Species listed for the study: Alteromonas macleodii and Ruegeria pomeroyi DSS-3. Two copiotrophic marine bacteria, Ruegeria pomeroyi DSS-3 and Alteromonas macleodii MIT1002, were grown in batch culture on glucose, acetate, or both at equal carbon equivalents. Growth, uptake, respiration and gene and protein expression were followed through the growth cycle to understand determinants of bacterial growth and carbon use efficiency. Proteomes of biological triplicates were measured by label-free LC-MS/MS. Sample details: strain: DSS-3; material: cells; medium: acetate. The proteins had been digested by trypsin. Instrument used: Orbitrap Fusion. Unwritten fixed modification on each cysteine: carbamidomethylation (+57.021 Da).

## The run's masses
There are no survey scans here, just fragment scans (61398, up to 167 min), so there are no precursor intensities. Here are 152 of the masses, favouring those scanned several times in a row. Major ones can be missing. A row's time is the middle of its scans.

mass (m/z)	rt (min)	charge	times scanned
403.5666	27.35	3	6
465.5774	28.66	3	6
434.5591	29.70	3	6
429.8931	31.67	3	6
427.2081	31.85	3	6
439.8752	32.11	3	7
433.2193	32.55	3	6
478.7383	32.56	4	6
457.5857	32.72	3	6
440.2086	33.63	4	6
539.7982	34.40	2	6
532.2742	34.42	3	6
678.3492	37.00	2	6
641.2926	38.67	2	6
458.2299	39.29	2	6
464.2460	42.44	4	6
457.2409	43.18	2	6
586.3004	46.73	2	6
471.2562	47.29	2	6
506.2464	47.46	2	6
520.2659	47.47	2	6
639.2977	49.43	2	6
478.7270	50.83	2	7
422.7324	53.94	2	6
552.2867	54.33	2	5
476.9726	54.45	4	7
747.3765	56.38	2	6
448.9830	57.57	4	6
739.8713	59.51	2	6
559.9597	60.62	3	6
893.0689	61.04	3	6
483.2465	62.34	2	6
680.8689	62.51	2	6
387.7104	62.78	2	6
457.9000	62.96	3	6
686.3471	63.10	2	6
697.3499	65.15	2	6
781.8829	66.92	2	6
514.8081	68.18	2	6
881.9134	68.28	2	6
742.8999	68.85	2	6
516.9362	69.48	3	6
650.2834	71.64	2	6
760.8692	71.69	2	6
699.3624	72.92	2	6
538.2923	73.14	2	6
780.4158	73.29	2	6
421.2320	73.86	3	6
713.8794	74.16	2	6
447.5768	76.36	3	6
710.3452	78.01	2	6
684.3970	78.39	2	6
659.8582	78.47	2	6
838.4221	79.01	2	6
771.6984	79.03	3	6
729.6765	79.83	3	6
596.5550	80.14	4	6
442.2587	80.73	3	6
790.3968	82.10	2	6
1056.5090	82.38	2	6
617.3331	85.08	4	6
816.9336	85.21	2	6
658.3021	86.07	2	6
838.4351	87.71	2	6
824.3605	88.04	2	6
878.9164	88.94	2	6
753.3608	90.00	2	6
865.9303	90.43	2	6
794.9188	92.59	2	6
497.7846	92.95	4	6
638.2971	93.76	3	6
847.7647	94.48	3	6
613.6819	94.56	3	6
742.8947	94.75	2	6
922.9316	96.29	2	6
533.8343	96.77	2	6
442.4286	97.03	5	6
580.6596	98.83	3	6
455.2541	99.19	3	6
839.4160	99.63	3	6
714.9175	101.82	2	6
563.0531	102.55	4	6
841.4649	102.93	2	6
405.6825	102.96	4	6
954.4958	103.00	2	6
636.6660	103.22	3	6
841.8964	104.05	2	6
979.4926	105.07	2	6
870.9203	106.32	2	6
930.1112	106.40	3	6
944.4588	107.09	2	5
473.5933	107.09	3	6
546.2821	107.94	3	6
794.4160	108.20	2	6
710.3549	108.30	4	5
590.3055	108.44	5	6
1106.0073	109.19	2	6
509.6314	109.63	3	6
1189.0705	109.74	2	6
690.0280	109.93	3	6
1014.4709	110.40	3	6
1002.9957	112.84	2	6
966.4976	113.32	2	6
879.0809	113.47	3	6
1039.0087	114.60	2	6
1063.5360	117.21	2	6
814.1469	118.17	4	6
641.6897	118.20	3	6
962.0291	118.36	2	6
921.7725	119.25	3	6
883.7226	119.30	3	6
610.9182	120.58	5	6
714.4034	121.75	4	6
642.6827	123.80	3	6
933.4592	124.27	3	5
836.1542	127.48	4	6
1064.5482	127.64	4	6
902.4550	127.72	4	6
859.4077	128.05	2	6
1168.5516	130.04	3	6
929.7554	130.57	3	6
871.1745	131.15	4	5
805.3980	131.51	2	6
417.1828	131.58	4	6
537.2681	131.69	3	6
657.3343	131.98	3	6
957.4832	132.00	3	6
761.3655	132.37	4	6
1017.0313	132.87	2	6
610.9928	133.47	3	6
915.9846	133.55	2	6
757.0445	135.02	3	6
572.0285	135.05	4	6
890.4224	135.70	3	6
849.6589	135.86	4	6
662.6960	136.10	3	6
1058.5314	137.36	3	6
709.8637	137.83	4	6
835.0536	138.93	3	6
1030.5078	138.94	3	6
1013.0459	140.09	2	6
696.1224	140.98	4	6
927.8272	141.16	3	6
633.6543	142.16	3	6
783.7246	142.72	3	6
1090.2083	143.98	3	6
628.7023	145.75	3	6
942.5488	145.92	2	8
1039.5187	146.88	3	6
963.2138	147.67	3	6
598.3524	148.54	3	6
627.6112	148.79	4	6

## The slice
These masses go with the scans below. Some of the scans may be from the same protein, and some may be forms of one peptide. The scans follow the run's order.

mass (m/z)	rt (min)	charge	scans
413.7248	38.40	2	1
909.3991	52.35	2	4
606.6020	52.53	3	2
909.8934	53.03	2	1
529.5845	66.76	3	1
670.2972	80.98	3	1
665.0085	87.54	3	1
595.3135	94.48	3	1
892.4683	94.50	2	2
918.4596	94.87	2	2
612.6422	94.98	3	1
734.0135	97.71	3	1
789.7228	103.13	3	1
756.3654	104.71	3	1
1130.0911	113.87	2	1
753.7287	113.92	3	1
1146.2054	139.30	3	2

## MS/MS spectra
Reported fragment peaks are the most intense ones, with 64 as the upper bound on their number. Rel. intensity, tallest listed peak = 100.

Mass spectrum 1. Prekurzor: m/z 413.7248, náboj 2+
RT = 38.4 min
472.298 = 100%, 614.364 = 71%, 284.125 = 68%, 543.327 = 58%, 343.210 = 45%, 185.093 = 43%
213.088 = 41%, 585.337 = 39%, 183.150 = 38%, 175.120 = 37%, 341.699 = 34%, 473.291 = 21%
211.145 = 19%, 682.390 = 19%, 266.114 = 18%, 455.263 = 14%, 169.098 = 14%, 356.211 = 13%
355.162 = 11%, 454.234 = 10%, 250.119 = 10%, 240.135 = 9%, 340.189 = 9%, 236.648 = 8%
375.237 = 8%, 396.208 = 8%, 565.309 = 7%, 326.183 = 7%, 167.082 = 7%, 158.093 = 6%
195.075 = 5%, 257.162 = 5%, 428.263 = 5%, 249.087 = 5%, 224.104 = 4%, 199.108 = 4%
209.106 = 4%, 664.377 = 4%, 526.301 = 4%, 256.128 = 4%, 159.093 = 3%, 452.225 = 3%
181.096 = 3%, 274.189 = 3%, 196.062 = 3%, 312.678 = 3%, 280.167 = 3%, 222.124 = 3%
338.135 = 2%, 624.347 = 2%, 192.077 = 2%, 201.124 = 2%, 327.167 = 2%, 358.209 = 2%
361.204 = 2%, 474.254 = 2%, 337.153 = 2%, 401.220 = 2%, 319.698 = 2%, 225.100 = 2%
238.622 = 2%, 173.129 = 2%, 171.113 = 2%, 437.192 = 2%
Labelled peaks: 175.120 y1 +R, 274.189 y2 +V, 375.237 y3 +T, 236.648 y4++ +P, 543.327 y5 +A, 614.364 y6 +A, 356.211 y7++ +P, 213.088 b2 +DP, 284.125 b3 +A, 355.162 b4 +A, 158.093 y1-NH3, 257.162 y2-NH3, 358.209 y3-NH3, 455.263 y4-NH3, 526.301 y5-NH3, 195.075 b2-H2O, 266.114 b3-H2O, 337.153 b4-H2O, 185.093 a2, 256.128 a3, 327.167 a4, 169.098 internal PA, 171.113 internal PT-CO, 173.129 internal TV-CO, 181.096 internal PT-H2O, 199.108 internal PT, 201.124 internal TV
What it could be:
1) DPAAPTVR - high, 99%
From: Uncharacterized protein (SPO1272, Q5LTY8)
Likely co-fragmented peptide: AAPLEPAR (2+, m/z 412.73): 240.135 b3, 343.210 y3, 585.337 y5, 682.390 y6

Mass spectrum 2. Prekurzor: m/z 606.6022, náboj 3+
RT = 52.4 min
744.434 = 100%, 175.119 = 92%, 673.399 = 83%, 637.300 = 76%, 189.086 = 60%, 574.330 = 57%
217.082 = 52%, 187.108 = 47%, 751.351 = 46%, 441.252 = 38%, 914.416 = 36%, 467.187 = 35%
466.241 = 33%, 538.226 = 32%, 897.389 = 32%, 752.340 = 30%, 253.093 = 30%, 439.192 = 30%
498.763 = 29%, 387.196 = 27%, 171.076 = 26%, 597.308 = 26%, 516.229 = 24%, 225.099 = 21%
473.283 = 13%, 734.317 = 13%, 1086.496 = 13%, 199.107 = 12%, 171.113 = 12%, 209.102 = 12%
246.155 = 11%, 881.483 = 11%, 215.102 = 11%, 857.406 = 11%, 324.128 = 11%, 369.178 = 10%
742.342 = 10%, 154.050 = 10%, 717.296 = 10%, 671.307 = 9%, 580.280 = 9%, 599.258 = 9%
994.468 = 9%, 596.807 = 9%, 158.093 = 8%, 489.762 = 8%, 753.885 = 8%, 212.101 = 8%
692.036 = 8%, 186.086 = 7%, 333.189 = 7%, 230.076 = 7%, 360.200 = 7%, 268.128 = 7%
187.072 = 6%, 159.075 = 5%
Labelled peaks: 175.119 y1 +R, 246.155 y2 +A, 466.241 y4 +GY, 580.280 y5 +N, 637.300 y6 +G, 751.351 y7 +N, 914.416 y8 +Y, 1086.496 y10 +TA, 217.082 b2 +SE, 158.093 y1-NH3, 734.317 y7-NH3, 897.389 y8-NH3, 599.258 y11-H2O++, 189.086 a2, 516.229 internal PTSTE
What it could be:
1) SEPTSTETAYNGNGYAR - high, 99%
From: Uncharacterized protein (SPO1272, Q5LTY8)
Likely co-fragmented peptide: DVDHAVTLANR (2+, m/z 605.81): 215.102 b2, 360.200 y3, 467.187 b4, 473.283 y4, 538.226 b5, 574.330 y5, 673.399 y6, 744.434 y7

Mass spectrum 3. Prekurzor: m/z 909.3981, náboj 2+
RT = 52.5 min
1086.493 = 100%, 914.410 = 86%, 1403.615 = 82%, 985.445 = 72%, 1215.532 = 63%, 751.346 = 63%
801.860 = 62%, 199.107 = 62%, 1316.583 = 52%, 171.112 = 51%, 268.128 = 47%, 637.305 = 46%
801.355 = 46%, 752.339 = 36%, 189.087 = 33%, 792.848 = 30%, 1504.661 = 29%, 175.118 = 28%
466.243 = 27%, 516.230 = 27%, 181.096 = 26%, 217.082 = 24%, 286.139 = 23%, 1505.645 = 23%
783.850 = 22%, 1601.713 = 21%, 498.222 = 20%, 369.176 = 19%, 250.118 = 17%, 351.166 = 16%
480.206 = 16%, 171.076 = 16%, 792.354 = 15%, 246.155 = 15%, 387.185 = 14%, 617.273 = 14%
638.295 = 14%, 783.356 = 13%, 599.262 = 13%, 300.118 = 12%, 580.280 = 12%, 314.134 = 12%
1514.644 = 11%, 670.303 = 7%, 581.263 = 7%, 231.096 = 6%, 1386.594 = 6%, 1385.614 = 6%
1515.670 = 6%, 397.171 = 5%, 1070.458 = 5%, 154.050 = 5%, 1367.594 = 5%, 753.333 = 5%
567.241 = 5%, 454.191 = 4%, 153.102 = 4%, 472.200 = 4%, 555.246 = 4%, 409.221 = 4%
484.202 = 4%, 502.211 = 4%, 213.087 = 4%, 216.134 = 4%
Same neutral mass as scan 2, at another charge and at about the same time. The peaks in common include scan 2's y1, y2, y4, y5, y6, y7, y8 and y10.
Labelled peaks: 175.118 y1 +R, 246.155 y2 +A, 409.221 y3 +Y, 466.243 y4 +G, 580.280 y5 +N, 637.305 y6 +G, 751.346 y7 +N, 914.410 y8 +Y, 985.445 y9 +A, 1086.493 y10 +T, 1215.532 y11 +E, 1316.583 y12 +T, 1403.615 y13 +S, 1504.661 y14 +T, 1601.713 y15 +P, 801.355 y15++, 217.082 b2 +SE, 314.134 b3 +P, 502.211 b5 +TS, 599.262 y11-H2O++, 1385.614 y13-H2O, 1386.594 y13-NH3, 792.354 y15-H2O++, 792.848 y15-NH3++, 397.171 b4-H2O, 484.202 b5-H2O, 189.087 a2, 286.139 a3, 171.112 internal PT-CO, 181.096 internal PT-H2O, 199.107 internal PT, 213.087 internal TE-H2O, 231.096 internal TE, 387.185 internal PTST, 516.230 internal PTSTE, 617.273 internal PTSTET, 801.860 y15++ M+1
What it could be:
1) SEPTSTETAYNGNGYAR - high, 99%
From: Uncharacterized protein (SPO1272, Q5LTY8)

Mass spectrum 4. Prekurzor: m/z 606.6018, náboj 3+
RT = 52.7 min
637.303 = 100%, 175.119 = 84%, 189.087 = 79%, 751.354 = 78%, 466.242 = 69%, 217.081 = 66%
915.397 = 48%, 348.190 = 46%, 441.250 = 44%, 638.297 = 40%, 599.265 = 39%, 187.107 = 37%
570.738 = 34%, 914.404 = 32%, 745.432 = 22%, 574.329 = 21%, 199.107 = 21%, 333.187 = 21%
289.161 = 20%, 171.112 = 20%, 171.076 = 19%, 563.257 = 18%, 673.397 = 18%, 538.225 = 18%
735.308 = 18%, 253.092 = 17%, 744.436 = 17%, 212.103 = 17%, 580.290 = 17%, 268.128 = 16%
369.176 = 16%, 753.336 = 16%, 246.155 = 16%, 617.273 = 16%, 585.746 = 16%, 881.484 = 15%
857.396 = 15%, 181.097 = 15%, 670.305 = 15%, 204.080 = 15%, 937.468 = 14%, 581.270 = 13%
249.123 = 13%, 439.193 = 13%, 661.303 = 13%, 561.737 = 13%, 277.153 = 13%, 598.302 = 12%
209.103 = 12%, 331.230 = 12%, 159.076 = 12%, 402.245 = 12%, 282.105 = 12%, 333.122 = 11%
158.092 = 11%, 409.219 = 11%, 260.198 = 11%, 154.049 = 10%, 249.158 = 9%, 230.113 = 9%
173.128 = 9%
Same precursor as scan 2 and at about the same time. The peaks in common include scan 2's b2, y1, y2, y4, y5, y6, y7 and y8.
Labelled peaks: 175.119 y1 +R, 246.155 y2 +A, 409.219 y3 +Y, 466.242 y4 +G, 580.290 y5 +N, 637.303 y6 +G, 751.354 y7 +N, 914.404 y8 +Y, 217.081 b2 +SE, 158.092 y1-NH3, 563.257 y5-NH3, 599.265 y11-H2O++, 189.087 a2, 171.112 internal PT-CO, 181.097 internal PT-H2O, 199.107 internal PT, 617.273 internal PTSTET
What it could be:
1) SEPTSTETAYNGNGYAR - high, 99%
From: Uncharacterized protein (SPO1272, Q5LTY8)
Likely co-fragmented peptide: DVDHAVTLANR (2+, m/z 605.81): 289.161 y2, 538.225 b5, 574.329 y5, 673.397 y6, 744.436 y7

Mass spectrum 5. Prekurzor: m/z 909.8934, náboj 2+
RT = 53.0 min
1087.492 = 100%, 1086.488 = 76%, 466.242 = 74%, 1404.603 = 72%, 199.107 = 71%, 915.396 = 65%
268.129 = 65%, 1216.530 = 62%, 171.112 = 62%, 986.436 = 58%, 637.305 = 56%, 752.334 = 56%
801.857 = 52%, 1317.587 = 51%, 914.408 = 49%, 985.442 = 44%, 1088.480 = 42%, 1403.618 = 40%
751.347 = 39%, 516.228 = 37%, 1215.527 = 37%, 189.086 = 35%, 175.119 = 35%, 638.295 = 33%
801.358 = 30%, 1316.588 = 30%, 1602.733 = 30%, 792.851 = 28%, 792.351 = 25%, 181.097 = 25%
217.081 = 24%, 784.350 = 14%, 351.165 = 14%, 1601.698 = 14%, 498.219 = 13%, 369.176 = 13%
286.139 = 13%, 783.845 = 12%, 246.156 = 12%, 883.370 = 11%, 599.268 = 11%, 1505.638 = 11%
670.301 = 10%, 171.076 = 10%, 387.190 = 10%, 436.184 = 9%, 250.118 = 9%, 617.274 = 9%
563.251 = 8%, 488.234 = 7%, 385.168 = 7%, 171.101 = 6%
Relative to scan 2, this peptide measures about 0.99 Da heavier. Shared peaks include that scan's b2, y1, y2 and y4. Moved by the same mass: scan 2's y6 to 638.295, y7 to 752.334, y8 to 915.396, y10 to 1087.492.
Labelled peaks: 175.119 y1 +R, 246.156 y2 +A, 466.242 y4 +GY, 638.295 y6 +GN[Deamidated], 752.334 y7 +N, 915.396 y8 +Y, 986.436 y9 +A, 1087.492 y10 +T, 1216.530 y11 +E, 1317.587 y12 +T, 1404.603 y13 +S, 1505.638 y14 +T, 1602.733 y15 +P, 801.857 y15++, 217.081 b2 +SE, 792.851 y15-H2O++, 189.086 a2, 286.139 a3, 171.112 internal PT-CO, 181.097 internal PT-H2O, 199.107 internal PT, 387.190 internal PTST, 516.228 internal PTSTE
What it could be:
1) SEPTSTETAYNGN[Deamidated]GYAR - low, 50%
2) SEPTSTETAYN[Deamidated]GNGYAR - low, 45%
Too few site-determining ions to place the modification firmly.
From: Uncharacterized protein (SPO1272, Q5LTY8)

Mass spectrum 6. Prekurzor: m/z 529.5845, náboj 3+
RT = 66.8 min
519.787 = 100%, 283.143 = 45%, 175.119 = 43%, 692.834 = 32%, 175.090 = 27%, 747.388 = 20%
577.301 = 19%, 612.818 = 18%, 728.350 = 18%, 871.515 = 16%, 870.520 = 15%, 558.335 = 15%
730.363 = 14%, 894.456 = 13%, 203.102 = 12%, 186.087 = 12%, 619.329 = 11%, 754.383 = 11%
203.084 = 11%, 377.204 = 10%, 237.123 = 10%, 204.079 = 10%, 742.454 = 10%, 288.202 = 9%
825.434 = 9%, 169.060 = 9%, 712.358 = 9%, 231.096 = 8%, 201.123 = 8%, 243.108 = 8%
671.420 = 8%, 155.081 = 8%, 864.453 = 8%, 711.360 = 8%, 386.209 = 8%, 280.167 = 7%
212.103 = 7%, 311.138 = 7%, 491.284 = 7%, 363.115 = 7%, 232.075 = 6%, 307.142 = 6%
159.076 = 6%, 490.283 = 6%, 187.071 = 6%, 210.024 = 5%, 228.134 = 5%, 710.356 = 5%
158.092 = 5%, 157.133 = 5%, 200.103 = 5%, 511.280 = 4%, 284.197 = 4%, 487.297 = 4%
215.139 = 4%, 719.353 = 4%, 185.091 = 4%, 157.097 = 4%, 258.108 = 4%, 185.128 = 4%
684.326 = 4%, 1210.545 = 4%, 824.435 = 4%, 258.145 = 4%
Labelled peaks: 175.119 y1 +R, 280.167 y4++ +RLD, 386.209 y6++ +PD, 519.787 y9++ +GPL, 577.301 y10++ +D, 612.818 y11++ +A, 692.834 y12++ +C, 728.350 y13++ +A, 203.084 b2 +MA, 363.115 b3 +C, 158.092 y1-NH3, 754.383 y6-NH3, 377.204 y6-H2O++, 684.326 y12-NH3++, 719.353 y13-H2O++, 175.090 a2, 155.081 internal GP, 159.076 internal AD-CO, 187.071 internal AD, 204.079 internal AC-CO, 232.075 internal AC
What it could be:
1) MACADGPLPDRLDR - high, 99%
From: Alpha/beta hydrolase fold-3 domain-containing protein (SPOA0408, Q5LKH3)

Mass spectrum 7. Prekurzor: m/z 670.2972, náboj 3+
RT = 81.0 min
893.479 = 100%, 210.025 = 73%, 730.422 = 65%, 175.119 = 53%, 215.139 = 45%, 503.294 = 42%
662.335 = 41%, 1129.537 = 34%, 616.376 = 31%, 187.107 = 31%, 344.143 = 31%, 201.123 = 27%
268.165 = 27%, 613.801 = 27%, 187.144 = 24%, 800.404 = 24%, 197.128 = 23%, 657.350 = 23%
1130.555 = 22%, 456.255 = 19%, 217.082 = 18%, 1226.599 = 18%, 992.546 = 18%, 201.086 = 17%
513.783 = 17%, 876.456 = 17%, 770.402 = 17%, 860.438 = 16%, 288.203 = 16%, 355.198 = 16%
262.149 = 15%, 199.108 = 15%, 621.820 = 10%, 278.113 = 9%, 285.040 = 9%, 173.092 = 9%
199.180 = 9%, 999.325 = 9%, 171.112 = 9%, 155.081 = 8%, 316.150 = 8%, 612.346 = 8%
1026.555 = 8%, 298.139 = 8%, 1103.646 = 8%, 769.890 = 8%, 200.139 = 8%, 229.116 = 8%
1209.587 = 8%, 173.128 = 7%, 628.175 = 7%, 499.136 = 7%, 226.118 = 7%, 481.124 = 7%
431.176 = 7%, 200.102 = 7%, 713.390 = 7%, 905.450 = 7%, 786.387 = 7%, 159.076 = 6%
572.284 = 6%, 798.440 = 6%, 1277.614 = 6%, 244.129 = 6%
Labelled peaks: none made
What it could be: no reliable match

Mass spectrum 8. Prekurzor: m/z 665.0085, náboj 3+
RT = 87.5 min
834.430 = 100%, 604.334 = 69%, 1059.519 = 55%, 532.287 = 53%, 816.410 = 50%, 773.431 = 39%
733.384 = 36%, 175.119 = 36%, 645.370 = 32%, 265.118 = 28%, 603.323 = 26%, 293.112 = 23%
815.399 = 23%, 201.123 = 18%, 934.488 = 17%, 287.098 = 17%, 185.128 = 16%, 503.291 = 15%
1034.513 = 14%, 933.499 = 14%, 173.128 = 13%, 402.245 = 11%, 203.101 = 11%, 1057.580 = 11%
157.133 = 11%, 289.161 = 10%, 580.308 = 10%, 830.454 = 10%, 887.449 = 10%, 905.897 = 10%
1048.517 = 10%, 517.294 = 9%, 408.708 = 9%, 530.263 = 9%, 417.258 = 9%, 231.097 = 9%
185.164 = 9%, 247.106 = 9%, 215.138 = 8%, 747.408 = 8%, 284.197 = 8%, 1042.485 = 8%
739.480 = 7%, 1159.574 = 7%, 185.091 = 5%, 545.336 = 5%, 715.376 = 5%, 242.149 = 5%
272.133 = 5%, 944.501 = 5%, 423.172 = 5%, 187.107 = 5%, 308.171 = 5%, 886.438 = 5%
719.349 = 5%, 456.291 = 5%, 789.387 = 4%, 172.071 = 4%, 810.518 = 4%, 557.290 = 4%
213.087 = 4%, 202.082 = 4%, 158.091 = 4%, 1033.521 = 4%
Labelled peaks: 175.119 y1 +R, 289.161 y2 +N, 402.245 y3 +L, 503.291 y4 +T, 604.334 y5 +T, 733.384 y6 +E, 834.430 y7 +T, 933.499 y8 +V, 1048.517 y9 +D, 417.258 b3 +RIF, 532.287 b4 +D, 645.370 b5 +L, 773.431 b6 +Q, 830.454 b7 +G, 944.501 b8 +N, 1059.519 b9 +D, 530.263 b9++, 158.091 y1-NH3, 272.133 y2-NH3, 715.376 y6-H2O, 1042.485 b9-NH3, 172.071 internal GN, 173.128 internal VT-CO, 185.091 internal TT-H2O, 201.123 internal VT, 203.101 internal TT, 213.087 internal TE-H2O, 215.138 internal TL, 231.097 internal TE, 242.149 internal LQ, 287.098 internal GND
What it could be:
1) RIFDLQGNDVTETTLNR at M+1 - high, 99%
From: Uncharacterized protein (SPO1272, Q5LTY8)

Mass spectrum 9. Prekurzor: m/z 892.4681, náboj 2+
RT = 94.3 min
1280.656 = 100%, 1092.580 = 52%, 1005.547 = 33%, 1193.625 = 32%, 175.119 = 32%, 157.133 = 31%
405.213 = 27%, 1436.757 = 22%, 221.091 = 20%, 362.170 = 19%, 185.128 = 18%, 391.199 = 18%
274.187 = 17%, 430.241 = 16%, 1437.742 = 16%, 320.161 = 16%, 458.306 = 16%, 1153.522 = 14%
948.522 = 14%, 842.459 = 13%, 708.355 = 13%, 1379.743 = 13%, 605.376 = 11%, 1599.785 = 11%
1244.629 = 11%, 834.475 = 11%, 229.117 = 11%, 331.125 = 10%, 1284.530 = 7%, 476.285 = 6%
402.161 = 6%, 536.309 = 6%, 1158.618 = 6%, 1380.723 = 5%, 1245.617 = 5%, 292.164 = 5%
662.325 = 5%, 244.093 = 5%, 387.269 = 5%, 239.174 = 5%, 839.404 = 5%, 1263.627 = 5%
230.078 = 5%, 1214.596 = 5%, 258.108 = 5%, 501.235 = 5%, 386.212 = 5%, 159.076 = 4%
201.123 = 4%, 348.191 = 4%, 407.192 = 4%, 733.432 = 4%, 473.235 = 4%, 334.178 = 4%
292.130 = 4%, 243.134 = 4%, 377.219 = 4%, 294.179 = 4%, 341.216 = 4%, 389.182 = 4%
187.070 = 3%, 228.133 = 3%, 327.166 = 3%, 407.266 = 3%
Labelled peaks: 175.119 y1 +R, 274.187 y2 +V, 387.269 y3 +I, 458.306 y4 +A, 605.376 y5 +F, 733.432 y6 +Q, 834.475 y7 +T, 948.522 y8 +N, 1005.547 y9 +G, 1092.580 y10 +S, 1193.625 y11 +T, 1280.656 y12 +S, 1436.757 y14 +GV, 185.128 b2 +AI, 348.191 b3 +Y, 405.213 b4 +G, 1263.627 y12-NH3, 157.133 a2, 377.219 a4, 221.091 internal YG, 320.161 internal YGV, 334.178 internal IYG, 407.192 internal YGVS
What it could be:
1) AIYGVSTSGNTQFAIVR - high, 99%
From: Uncharacterized protein (SPO1272, Q5LTY8)

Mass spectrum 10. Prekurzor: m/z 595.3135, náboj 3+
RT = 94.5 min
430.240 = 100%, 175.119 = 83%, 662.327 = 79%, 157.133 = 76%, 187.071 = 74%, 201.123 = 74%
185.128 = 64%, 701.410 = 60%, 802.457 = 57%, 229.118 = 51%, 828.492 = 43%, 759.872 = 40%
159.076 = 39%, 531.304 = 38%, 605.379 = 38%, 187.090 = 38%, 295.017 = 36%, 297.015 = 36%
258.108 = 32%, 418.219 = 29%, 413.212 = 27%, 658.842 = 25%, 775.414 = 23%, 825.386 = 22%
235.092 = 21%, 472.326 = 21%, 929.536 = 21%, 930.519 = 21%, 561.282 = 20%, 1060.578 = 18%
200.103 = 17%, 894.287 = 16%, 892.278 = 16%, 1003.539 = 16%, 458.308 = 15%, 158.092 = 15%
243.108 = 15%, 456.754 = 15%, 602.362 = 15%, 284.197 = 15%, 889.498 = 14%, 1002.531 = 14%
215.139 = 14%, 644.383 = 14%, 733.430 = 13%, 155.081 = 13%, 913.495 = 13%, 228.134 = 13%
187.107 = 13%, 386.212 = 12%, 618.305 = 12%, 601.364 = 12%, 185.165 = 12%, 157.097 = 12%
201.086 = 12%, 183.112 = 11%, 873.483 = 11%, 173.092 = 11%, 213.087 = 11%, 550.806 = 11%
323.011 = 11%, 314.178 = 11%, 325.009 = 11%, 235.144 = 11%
The same neutral mass as scan 9, in a different charge state and at about the same time. Recurring here: scan 9's b2, y1, y4, y5 and y6.
Labelled peaks: 175.119 y1 +R, 458.308 y4 +AIV, 605.379 y5 +F, 733.430 y6 +Q, 185.128 b2 +AI, 158.092 y1-NH3, 930.519 y8-H2O, 157.133 a2
What it could be:
1) AIYGVSTSGNTQFAIVR - fairly high, 90%
From: Uncharacterized protein (SPO1272, Q5LTY8)

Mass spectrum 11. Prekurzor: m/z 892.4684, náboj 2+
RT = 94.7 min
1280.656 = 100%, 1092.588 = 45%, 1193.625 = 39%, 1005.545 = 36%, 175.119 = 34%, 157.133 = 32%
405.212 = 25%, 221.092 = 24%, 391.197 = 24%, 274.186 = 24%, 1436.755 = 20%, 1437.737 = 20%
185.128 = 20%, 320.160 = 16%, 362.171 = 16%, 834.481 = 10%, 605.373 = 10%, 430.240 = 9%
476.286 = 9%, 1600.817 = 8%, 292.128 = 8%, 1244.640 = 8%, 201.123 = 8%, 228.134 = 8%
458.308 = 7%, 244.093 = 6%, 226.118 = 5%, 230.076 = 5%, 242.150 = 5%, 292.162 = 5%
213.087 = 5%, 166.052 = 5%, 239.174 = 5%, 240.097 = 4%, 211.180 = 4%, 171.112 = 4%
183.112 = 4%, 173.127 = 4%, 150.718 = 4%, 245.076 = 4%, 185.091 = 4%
The same precursor as scan 9 and at about the same time. Recurring here: that scan's y2, y4, y5, y7, y9, y11, y12 and y14.
Labelled peaks: 175.119 y1 +R, 274.186 y2 +V, 458.308 y4 +AI, 605.373 y5 +F, 834.481 y7 +TQ, 1005.545 y9 +GN, 1193.625 y11 +TS, 1280.656 y12 +S, 1436.755 y14 +GV, 185.128 b2 +AI, 405.212 b4 +YG, 157.133 a2, 221.092 internal YG, 320.160 internal YGV
What it could be:
1) AIYGVSTSGNTQFAIVR - high, 99%
From: Uncharacterized protein (SPO1272, Q5LTY8)

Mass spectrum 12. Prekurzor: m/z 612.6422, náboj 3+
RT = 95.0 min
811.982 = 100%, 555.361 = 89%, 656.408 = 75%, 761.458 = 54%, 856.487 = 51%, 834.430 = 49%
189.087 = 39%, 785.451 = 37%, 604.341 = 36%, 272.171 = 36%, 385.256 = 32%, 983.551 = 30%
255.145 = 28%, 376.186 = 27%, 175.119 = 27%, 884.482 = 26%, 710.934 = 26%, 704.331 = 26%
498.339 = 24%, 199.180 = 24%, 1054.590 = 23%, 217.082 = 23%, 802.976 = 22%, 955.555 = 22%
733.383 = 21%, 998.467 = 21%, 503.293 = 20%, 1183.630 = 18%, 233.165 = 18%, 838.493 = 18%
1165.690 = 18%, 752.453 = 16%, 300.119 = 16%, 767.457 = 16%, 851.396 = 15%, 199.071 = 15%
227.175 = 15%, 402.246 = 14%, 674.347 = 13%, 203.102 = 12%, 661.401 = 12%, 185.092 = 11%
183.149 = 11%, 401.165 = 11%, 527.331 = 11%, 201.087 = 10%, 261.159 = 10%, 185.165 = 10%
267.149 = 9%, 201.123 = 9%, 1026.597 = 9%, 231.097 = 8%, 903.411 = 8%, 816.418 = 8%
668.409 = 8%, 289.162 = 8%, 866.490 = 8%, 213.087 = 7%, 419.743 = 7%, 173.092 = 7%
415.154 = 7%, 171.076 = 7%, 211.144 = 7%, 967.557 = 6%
Labelled peaks: 175.119 y1 +R, 289.162 y2 +N, 402.246 y3 +L, 503.293 y4 +T, 604.341 y5 +T, 733.383 y6 +E, 834.430 y7 +T, 261.159 b2 +IF, 376.186 b3 +D, 674.347 b6 +LQG, 903.411 b8 +ND, 816.418 y7-H2O, 233.165 a2
What it could be:
1) IFDLQGNDVTETTLNR - high, 99%
From: Uncharacterized protein (SPO1272, Q5LTY8)

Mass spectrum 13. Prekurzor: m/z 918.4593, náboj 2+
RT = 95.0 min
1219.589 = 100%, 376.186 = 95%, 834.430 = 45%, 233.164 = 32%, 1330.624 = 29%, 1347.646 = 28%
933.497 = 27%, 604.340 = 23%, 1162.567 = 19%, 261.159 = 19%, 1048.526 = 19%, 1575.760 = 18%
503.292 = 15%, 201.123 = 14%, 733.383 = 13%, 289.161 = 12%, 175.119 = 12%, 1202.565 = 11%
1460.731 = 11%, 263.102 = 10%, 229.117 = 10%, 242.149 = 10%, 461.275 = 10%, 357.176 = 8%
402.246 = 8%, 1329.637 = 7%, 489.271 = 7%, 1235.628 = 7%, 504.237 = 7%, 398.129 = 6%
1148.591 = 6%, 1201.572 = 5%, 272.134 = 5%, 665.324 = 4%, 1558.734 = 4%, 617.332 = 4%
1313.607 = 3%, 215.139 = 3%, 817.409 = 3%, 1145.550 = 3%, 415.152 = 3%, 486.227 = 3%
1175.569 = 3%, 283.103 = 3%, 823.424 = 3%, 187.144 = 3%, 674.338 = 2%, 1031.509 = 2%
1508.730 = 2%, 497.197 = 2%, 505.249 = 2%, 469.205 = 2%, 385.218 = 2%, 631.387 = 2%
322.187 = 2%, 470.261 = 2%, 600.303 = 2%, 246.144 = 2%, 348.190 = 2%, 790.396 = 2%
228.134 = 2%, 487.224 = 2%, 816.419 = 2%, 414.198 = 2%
Same neutral mass as scan 12, at another charge and at about the same time. Shared peaks include that scan's b3, y1, y2, y3, y4, y5, y6 and y7.
Labelled peaks: 175.119 y1 +R, 289.161 y2 +N, 402.246 y3 +L, 503.292 y4 +T, 604.340 y5 +T, 733.383 y6 +E, 834.430 y7 +T, 933.497 y8 +V, 1048.526 y9 +D, 1162.567 y10 +N, 1219.589 y11 +G, 1347.646 y12 +Q, 1460.731 y13 +L, 1575.760 y14 +D, 261.159 b2 +IF, 376.186 b3 +D, 489.271 b4 +L, 617.332 b5 +Q, 272.134 y2-NH3, 385.218 y3-NH3, 816.419 y7-H2O, 817.409 y7-NH3, 1145.550 y10-NH3, 1201.572 y11-H2O, 1202.565 y11-NH3, 1329.637 y12-H2O, 1330.624 y12-NH3, 665.324 y12-H2O++, 1558.734 y14-NH3, 600.303 b5-NH3, 233.164 a2, 348.190 a3, 461.275 a4, 187.144 internal TL-CO, 201.123 internal VT, 215.139 internal TL, 228.134 internal LN, 229.117 internal DL, 242.149 internal LQ, 263.102 internal FD, 357.176 internal DLQ, 414.198 internal DLQG
What it could be:
1) IFDLQGNDVTETTLNR - high, 99%
From: Uncharacterized protein (SPO1272, Q5LTY8)

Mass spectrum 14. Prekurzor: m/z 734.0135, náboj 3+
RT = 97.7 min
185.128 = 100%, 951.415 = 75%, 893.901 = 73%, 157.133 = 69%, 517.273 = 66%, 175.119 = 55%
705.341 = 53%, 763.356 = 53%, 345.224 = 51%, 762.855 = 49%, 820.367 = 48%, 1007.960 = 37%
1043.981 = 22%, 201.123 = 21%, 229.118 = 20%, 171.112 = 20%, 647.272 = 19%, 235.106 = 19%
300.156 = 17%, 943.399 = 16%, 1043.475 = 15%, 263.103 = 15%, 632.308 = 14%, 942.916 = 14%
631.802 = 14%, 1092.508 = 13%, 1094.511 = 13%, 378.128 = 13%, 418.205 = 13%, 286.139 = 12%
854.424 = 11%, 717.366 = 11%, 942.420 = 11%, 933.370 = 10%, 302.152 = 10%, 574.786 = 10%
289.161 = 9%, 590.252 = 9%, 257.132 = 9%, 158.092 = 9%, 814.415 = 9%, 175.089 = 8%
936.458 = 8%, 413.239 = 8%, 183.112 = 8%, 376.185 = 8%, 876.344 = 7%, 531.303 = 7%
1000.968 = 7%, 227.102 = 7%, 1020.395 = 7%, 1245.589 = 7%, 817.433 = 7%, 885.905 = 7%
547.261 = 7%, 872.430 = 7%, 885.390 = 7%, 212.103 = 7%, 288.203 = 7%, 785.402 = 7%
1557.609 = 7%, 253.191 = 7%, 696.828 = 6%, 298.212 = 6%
Labelled peaks: 175.119 y1 +R, 345.224 y3 +AV, 517.273 y5 +GD, 574.786 y11++, 631.802 y12++ +N, 705.341 y13++ +F, 762.855 y14++ +D, 820.367 y15++ +D, 893.901 y16++ +F, 951.415 y17++ +D, 1007.960 y18++ +I, 1043.475 y19++ +A, 185.128 b2 +IA, 298.212 b3 +I, 413.239 b4 +D, 158.092 y1-NH3, 814.415 y8-NH3, 1245.589 y12-NH3, 696.828 y13-NH3++, 885.390 y16-NH3++, 157.133 a2, 171.112 internal AV, 201.123 internal ID-CO, 229.118 internal ID, 235.106 internal DF-CO, 263.103 internal DF, 286.139 internal DAV, 300.156 internal AID, 376.185 internal IDF, 378.128 internal DFD, 632.308 y12++ M+1, 763.356 y14++ M+1, 1043.981 y19++ M+1
What it could be:
1) IAIDFDDFNDTTGTRGDAVR at M+1 - high, 99%
From: Uncharacterized protein (SPO1272, Q5LTY8)

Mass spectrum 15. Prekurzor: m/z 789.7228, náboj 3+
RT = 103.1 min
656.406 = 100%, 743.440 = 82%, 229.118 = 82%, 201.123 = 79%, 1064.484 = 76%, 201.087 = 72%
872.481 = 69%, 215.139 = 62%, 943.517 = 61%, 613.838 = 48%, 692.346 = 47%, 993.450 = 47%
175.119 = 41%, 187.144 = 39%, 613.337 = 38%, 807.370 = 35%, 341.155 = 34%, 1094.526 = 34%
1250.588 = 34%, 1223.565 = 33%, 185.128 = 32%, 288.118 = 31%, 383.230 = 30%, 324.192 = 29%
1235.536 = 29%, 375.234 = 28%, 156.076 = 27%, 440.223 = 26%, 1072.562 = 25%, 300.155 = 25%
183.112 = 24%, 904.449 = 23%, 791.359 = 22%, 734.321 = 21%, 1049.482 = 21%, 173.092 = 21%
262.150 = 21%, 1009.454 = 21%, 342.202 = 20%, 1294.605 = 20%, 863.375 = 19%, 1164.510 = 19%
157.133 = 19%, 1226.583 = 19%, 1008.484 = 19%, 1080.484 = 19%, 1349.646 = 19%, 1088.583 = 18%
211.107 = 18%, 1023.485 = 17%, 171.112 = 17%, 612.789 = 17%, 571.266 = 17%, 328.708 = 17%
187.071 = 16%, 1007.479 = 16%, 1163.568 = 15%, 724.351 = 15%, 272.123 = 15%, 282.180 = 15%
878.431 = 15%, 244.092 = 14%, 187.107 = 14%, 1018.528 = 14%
Labelled peaks: 175.119 y1 +R, 262.150 y2 +S, 375.234 y3 +L, 656.406 y6 +PAL, 328.708 y6++, 743.440 y7 +S, 872.481 y8 +E, 943.517 y9 +A, 1072.562 y10 +E, 1023.485 b9, 1094.526 b10 +A, 1223.565 b11 +E, 1294.605 b12 +A, 272.123 internal AAE, 282.180 internal PAL, 288.118 internal AES, 300.155 internal LDA, 324.192 internal EVL-H2O, 342.202 internal EVL
What it could be:
1) MNEVLHLDAAEAEAESPALLSR at M+1 - high, 99%
From: Alpha/beta hydrolase fold-3 domain-containing protein (SPOA0408, Q5LKH3)

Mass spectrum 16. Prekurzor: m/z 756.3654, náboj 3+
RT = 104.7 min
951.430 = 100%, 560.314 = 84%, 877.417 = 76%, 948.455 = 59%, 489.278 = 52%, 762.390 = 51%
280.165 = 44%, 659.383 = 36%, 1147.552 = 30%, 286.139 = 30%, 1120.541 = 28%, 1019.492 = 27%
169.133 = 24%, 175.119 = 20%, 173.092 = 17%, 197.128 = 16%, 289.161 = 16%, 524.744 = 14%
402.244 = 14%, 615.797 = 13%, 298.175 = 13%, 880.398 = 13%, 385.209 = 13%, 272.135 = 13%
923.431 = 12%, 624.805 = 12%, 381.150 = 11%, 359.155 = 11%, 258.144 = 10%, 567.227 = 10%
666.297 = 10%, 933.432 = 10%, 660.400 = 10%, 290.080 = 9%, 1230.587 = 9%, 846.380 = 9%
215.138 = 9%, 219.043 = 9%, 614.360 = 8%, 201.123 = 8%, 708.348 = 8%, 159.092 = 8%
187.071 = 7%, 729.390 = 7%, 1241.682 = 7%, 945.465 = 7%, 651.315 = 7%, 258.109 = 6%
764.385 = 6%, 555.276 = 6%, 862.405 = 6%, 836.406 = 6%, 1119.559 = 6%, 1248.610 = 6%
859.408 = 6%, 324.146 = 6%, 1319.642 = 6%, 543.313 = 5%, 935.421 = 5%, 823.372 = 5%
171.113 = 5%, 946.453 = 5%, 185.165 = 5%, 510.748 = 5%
Labelled peaks: 175.119 y1 +R, 289.161 y2 +N, 402.244 y3 +L, 933.432 b16++, 272.135 y2-NH3, 823.372 b14-H2O++
What it could be:
1) NRRIFDMDGNDVTETTLNR - low, 60%
From: a variant or close relative of Uncharacterized protein (SPO1272, Q5LTY8), if the peptide is right

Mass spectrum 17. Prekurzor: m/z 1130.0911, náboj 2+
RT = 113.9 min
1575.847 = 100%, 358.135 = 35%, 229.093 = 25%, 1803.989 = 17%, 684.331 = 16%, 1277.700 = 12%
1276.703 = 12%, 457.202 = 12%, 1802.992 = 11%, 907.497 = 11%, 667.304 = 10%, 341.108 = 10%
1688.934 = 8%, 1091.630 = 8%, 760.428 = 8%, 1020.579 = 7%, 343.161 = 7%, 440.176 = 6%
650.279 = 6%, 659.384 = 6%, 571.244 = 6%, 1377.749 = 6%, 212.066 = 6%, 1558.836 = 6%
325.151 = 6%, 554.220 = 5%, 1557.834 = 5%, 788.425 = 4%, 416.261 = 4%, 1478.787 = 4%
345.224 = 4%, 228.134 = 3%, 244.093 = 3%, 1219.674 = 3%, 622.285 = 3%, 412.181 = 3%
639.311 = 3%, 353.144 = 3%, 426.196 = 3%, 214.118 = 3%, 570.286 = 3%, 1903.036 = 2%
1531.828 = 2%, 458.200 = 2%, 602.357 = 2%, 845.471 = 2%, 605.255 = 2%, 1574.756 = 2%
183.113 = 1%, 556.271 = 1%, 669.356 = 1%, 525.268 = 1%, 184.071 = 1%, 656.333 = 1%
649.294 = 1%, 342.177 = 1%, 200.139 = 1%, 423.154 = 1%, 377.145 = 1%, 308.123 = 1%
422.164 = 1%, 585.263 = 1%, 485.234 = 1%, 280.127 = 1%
Labelled peaks: 345.224 y3 +GLR, 416.261 y4 +A, 602.357 y6 +SV, 659.384 y7 +G, 760.428 y8 +T, 907.497 y9 +F, 1020.579 y10 +L, 1091.630 y11 +A, 1219.674 y12 +Q, 1276.703 y13 +G, 1377.749 y14 +T, 1478.787 y15 +T, 1575.847 y16 +P, 788.425 y16++, 1688.934 y17 +L, 1802.992 y18 +N, 229.093 b2 +NN, 358.135 b3 +E, 457.202 b4 +V, 571.244 b5 +N, 684.331 b6 +L, 1557.834 y16-H2O, 1558.836 y16-NH3, 212.066 b2-NH3, 341.108 b3-NH3, 440.176 b4-NH3, 554.220 b5-NH3, 667.304 b6-NH3, 656.333 a6, 200.139 internal NL-CO, 214.118 internal VN, 228.134 internal NL, 244.093 internal NE, 325.151 internal NEV-H2O, 343.161 internal NEV, 485.234 internal PTTGQ, 556.271 internal PTTGQA, 1277.700 y13 M+1, 1803.989 y18 M+1
What it could be:
1) NNEVNLPTTGQALFTGSVAGLR - high, 99%
From: Uncharacterized protein (SPO1272, Q5LTY8)

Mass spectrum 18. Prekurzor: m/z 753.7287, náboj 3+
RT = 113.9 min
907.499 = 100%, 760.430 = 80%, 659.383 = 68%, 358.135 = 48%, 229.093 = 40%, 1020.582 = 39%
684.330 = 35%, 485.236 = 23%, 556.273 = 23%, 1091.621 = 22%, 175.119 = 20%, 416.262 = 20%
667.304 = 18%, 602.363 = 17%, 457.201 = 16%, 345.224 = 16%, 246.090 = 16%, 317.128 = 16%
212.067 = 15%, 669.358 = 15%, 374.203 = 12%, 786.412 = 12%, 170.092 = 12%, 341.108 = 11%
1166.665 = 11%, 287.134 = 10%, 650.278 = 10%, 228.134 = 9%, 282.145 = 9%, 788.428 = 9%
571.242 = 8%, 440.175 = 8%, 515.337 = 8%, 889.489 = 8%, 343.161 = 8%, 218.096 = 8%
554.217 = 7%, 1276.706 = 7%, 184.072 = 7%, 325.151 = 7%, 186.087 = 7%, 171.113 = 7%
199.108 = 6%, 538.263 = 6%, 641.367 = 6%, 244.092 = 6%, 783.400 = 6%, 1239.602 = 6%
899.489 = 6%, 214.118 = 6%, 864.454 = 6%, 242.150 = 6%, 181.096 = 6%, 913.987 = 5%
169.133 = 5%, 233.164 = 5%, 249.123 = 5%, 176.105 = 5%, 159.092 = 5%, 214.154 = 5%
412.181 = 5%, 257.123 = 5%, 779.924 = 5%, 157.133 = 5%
The same neutral mass as scan 17, in a different charge state and at about the same time. Shared peaks include that scan's y6, y7, y8, y9, y10, y11, y13 and y16++.
Labelled peaks: 175.119 y1 +R, 345.224 y3 +GL, 416.262 y4 +A, 602.363 y6 +SV, 659.383 y7 +G, 760.430 y8 +T, 907.499 y9 +F, 1020.582 y10 +L, 1091.621 y11 +A, 1276.706 y13 +GQ, 788.428 y16++ +PTT, 229.093 b2 +NN, 358.135 b3 +E, 457.201 b4 +V, 571.242 b5 +N, 684.330 b6 +L, 1239.602 b12, 641.367 y7-H2O, 889.489 y9-H2O, 212.067 b2-NH3, 341.108 b3-NH3, 440.175 b4-NH3, 554.217 b5-NH3, 667.304 b6-NH3, 171.113 internal VA, 181.096 internal PT-H2O, 186.087 internal GQ, 199.108 internal PT, 214.118 internal VN, 228.134 internal NL, 242.150 internal AGL, 244.092 internal NE, 249.123 internal FT, 257.123 internal GQA, 287.134 internal TGQ, 325.151 internal NEV-H2O, 343.161 internal NEV, 485.236 internal PTTGQ, 556.273 internal PTTGQA
What it could be:
1) NNEVNLPTTGQALFTGSVAGLR - high, 99%
From: Uncharacterized protein (SPO1272, Q5LTY8)

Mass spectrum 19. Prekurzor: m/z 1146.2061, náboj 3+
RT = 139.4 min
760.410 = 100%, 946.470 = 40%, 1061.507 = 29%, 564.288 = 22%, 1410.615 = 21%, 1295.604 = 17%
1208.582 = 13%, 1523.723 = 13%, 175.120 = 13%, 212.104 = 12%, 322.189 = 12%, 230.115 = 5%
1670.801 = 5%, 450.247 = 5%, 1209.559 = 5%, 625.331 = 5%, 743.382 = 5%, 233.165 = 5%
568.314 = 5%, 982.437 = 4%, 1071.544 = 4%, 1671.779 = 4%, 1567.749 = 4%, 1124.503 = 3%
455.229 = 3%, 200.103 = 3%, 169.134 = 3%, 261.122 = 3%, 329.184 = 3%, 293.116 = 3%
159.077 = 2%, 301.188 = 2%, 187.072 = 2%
Labelled peaks: 175.120 y1 +R, 322.189 y2 +F, 450.247 y3 +Q, 564.288 y4 +N, 760.410 y6 +PV, 946.470 y8 +GE, 1061.507 y9 +D, 1208.582 y10 +F, 1295.604 y11 +S, 1410.615 y12 +D, 1523.723 y13 +L, 1670.801 y14 +F, 159.077 b2 +GT, 230.115 b3 +A, 329.184 b4 +V, 1567.749 b16, 743.382 y6-NH3, 212.104 b3-H2O, 455.229 b6-H2O, 568.314 b7-H2O, 625.331 b8-H2O, 1071.544 b12-H2O, 301.188 a4, 187.072 internal AD, 200.103 internal AQ, 261.122 internal PY, 293.116 internal YE
What it could be:
1) GTAVGSLGPYSVYEADAQFLDSFDGEPVNQFR - high, 99%
From: Uncharacterized protein (SPO1272, Q5LTY8)

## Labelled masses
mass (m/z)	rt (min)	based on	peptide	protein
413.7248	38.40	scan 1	DPAAPTVR	Uncharacterized protein (Q5LTY8)
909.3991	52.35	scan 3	SEPTSTETAYNGNGYAR	Uncharacterized protein (Q5LTY8)
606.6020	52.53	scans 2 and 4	SEPTSTETAYNGNGYAR	Uncharacterized protein (Q5LTY8)
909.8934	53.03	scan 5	SEPTSTETAYNGN[Deamidated]GYAR (site uncertain)	Uncharacterized protein (Q5LTY8)
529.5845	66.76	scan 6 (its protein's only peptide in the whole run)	MACADGPLPDRLDR	Alpha/beta hydrolase fold-3 domain-containing protein (Q5LKH3) (rests on one peptide)
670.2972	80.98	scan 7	unassigned	-
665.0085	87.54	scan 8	RIFDLQGNDVTETTLNR at M+1	Uncharacterized protein (Q5LTY8)
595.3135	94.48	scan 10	AIYGVSTSGNTQFAIVR	Uncharacterized protein (Q5LTY8)
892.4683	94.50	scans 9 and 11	AIYGVSTSGNTQFAIVR	Uncharacterized protein (Q5LTY8)
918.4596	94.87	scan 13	IFDLQGNDVTETTLNR	Uncharacterized protein (Q5LTY8)
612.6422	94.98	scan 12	IFDLQGNDVTETTLNR	Uncharacterized protein (Q5LTY8)
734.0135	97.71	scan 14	IAIDFDDFNDTTGTRGDAVR at M+1	Uncharacterized protein (Q5LTY8)
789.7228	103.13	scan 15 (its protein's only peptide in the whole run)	MNEVLHLDAAEAEAESPALLSR at M+1	Alpha/beta hydrolase fold-3 domain-containing protein (Q5LKH3) (rests on one peptide)
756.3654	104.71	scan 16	NRRIFDMDGNDVTETTLNR (uncertain)	a variant or close relative of Uncharacterized protein (Q5LTY8), if the peptide is right
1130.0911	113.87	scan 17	NNEVNLPTTGQALFTGSVAGLR	Uncharacterized protein (Q5LTY8)
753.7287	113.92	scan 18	NNEVNLPTTGQALFTGSVAGLR	Uncharacterized protein (Q5LTY8)
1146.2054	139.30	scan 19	GTAVGSLGPYSVYEADAQFLDSFDGEPVNQFR	Uncharacterized protein (Q5LTY8)

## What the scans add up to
- Scans 1, 2, 3, 4, 5, 8, 9, 10, 11, 12, 13, 14, 17, 18 and 19: 8 peptides of Uncharacterized protein (SPO1272, Q5LTY8). These scans cover residues 93-109, 136-167, 170-186, 203-224, 241-260, 267-283 and 359-366 of its 375 residues. Scan 16 may belong here too.
- Scans 6 and 15: 2 peptides of Alpha/beta hydrolase fold-3 domain-containing protein (SPOA0408, Q5LKH3). These scans cover residues 144-157 and 175-196 of its 258 residues.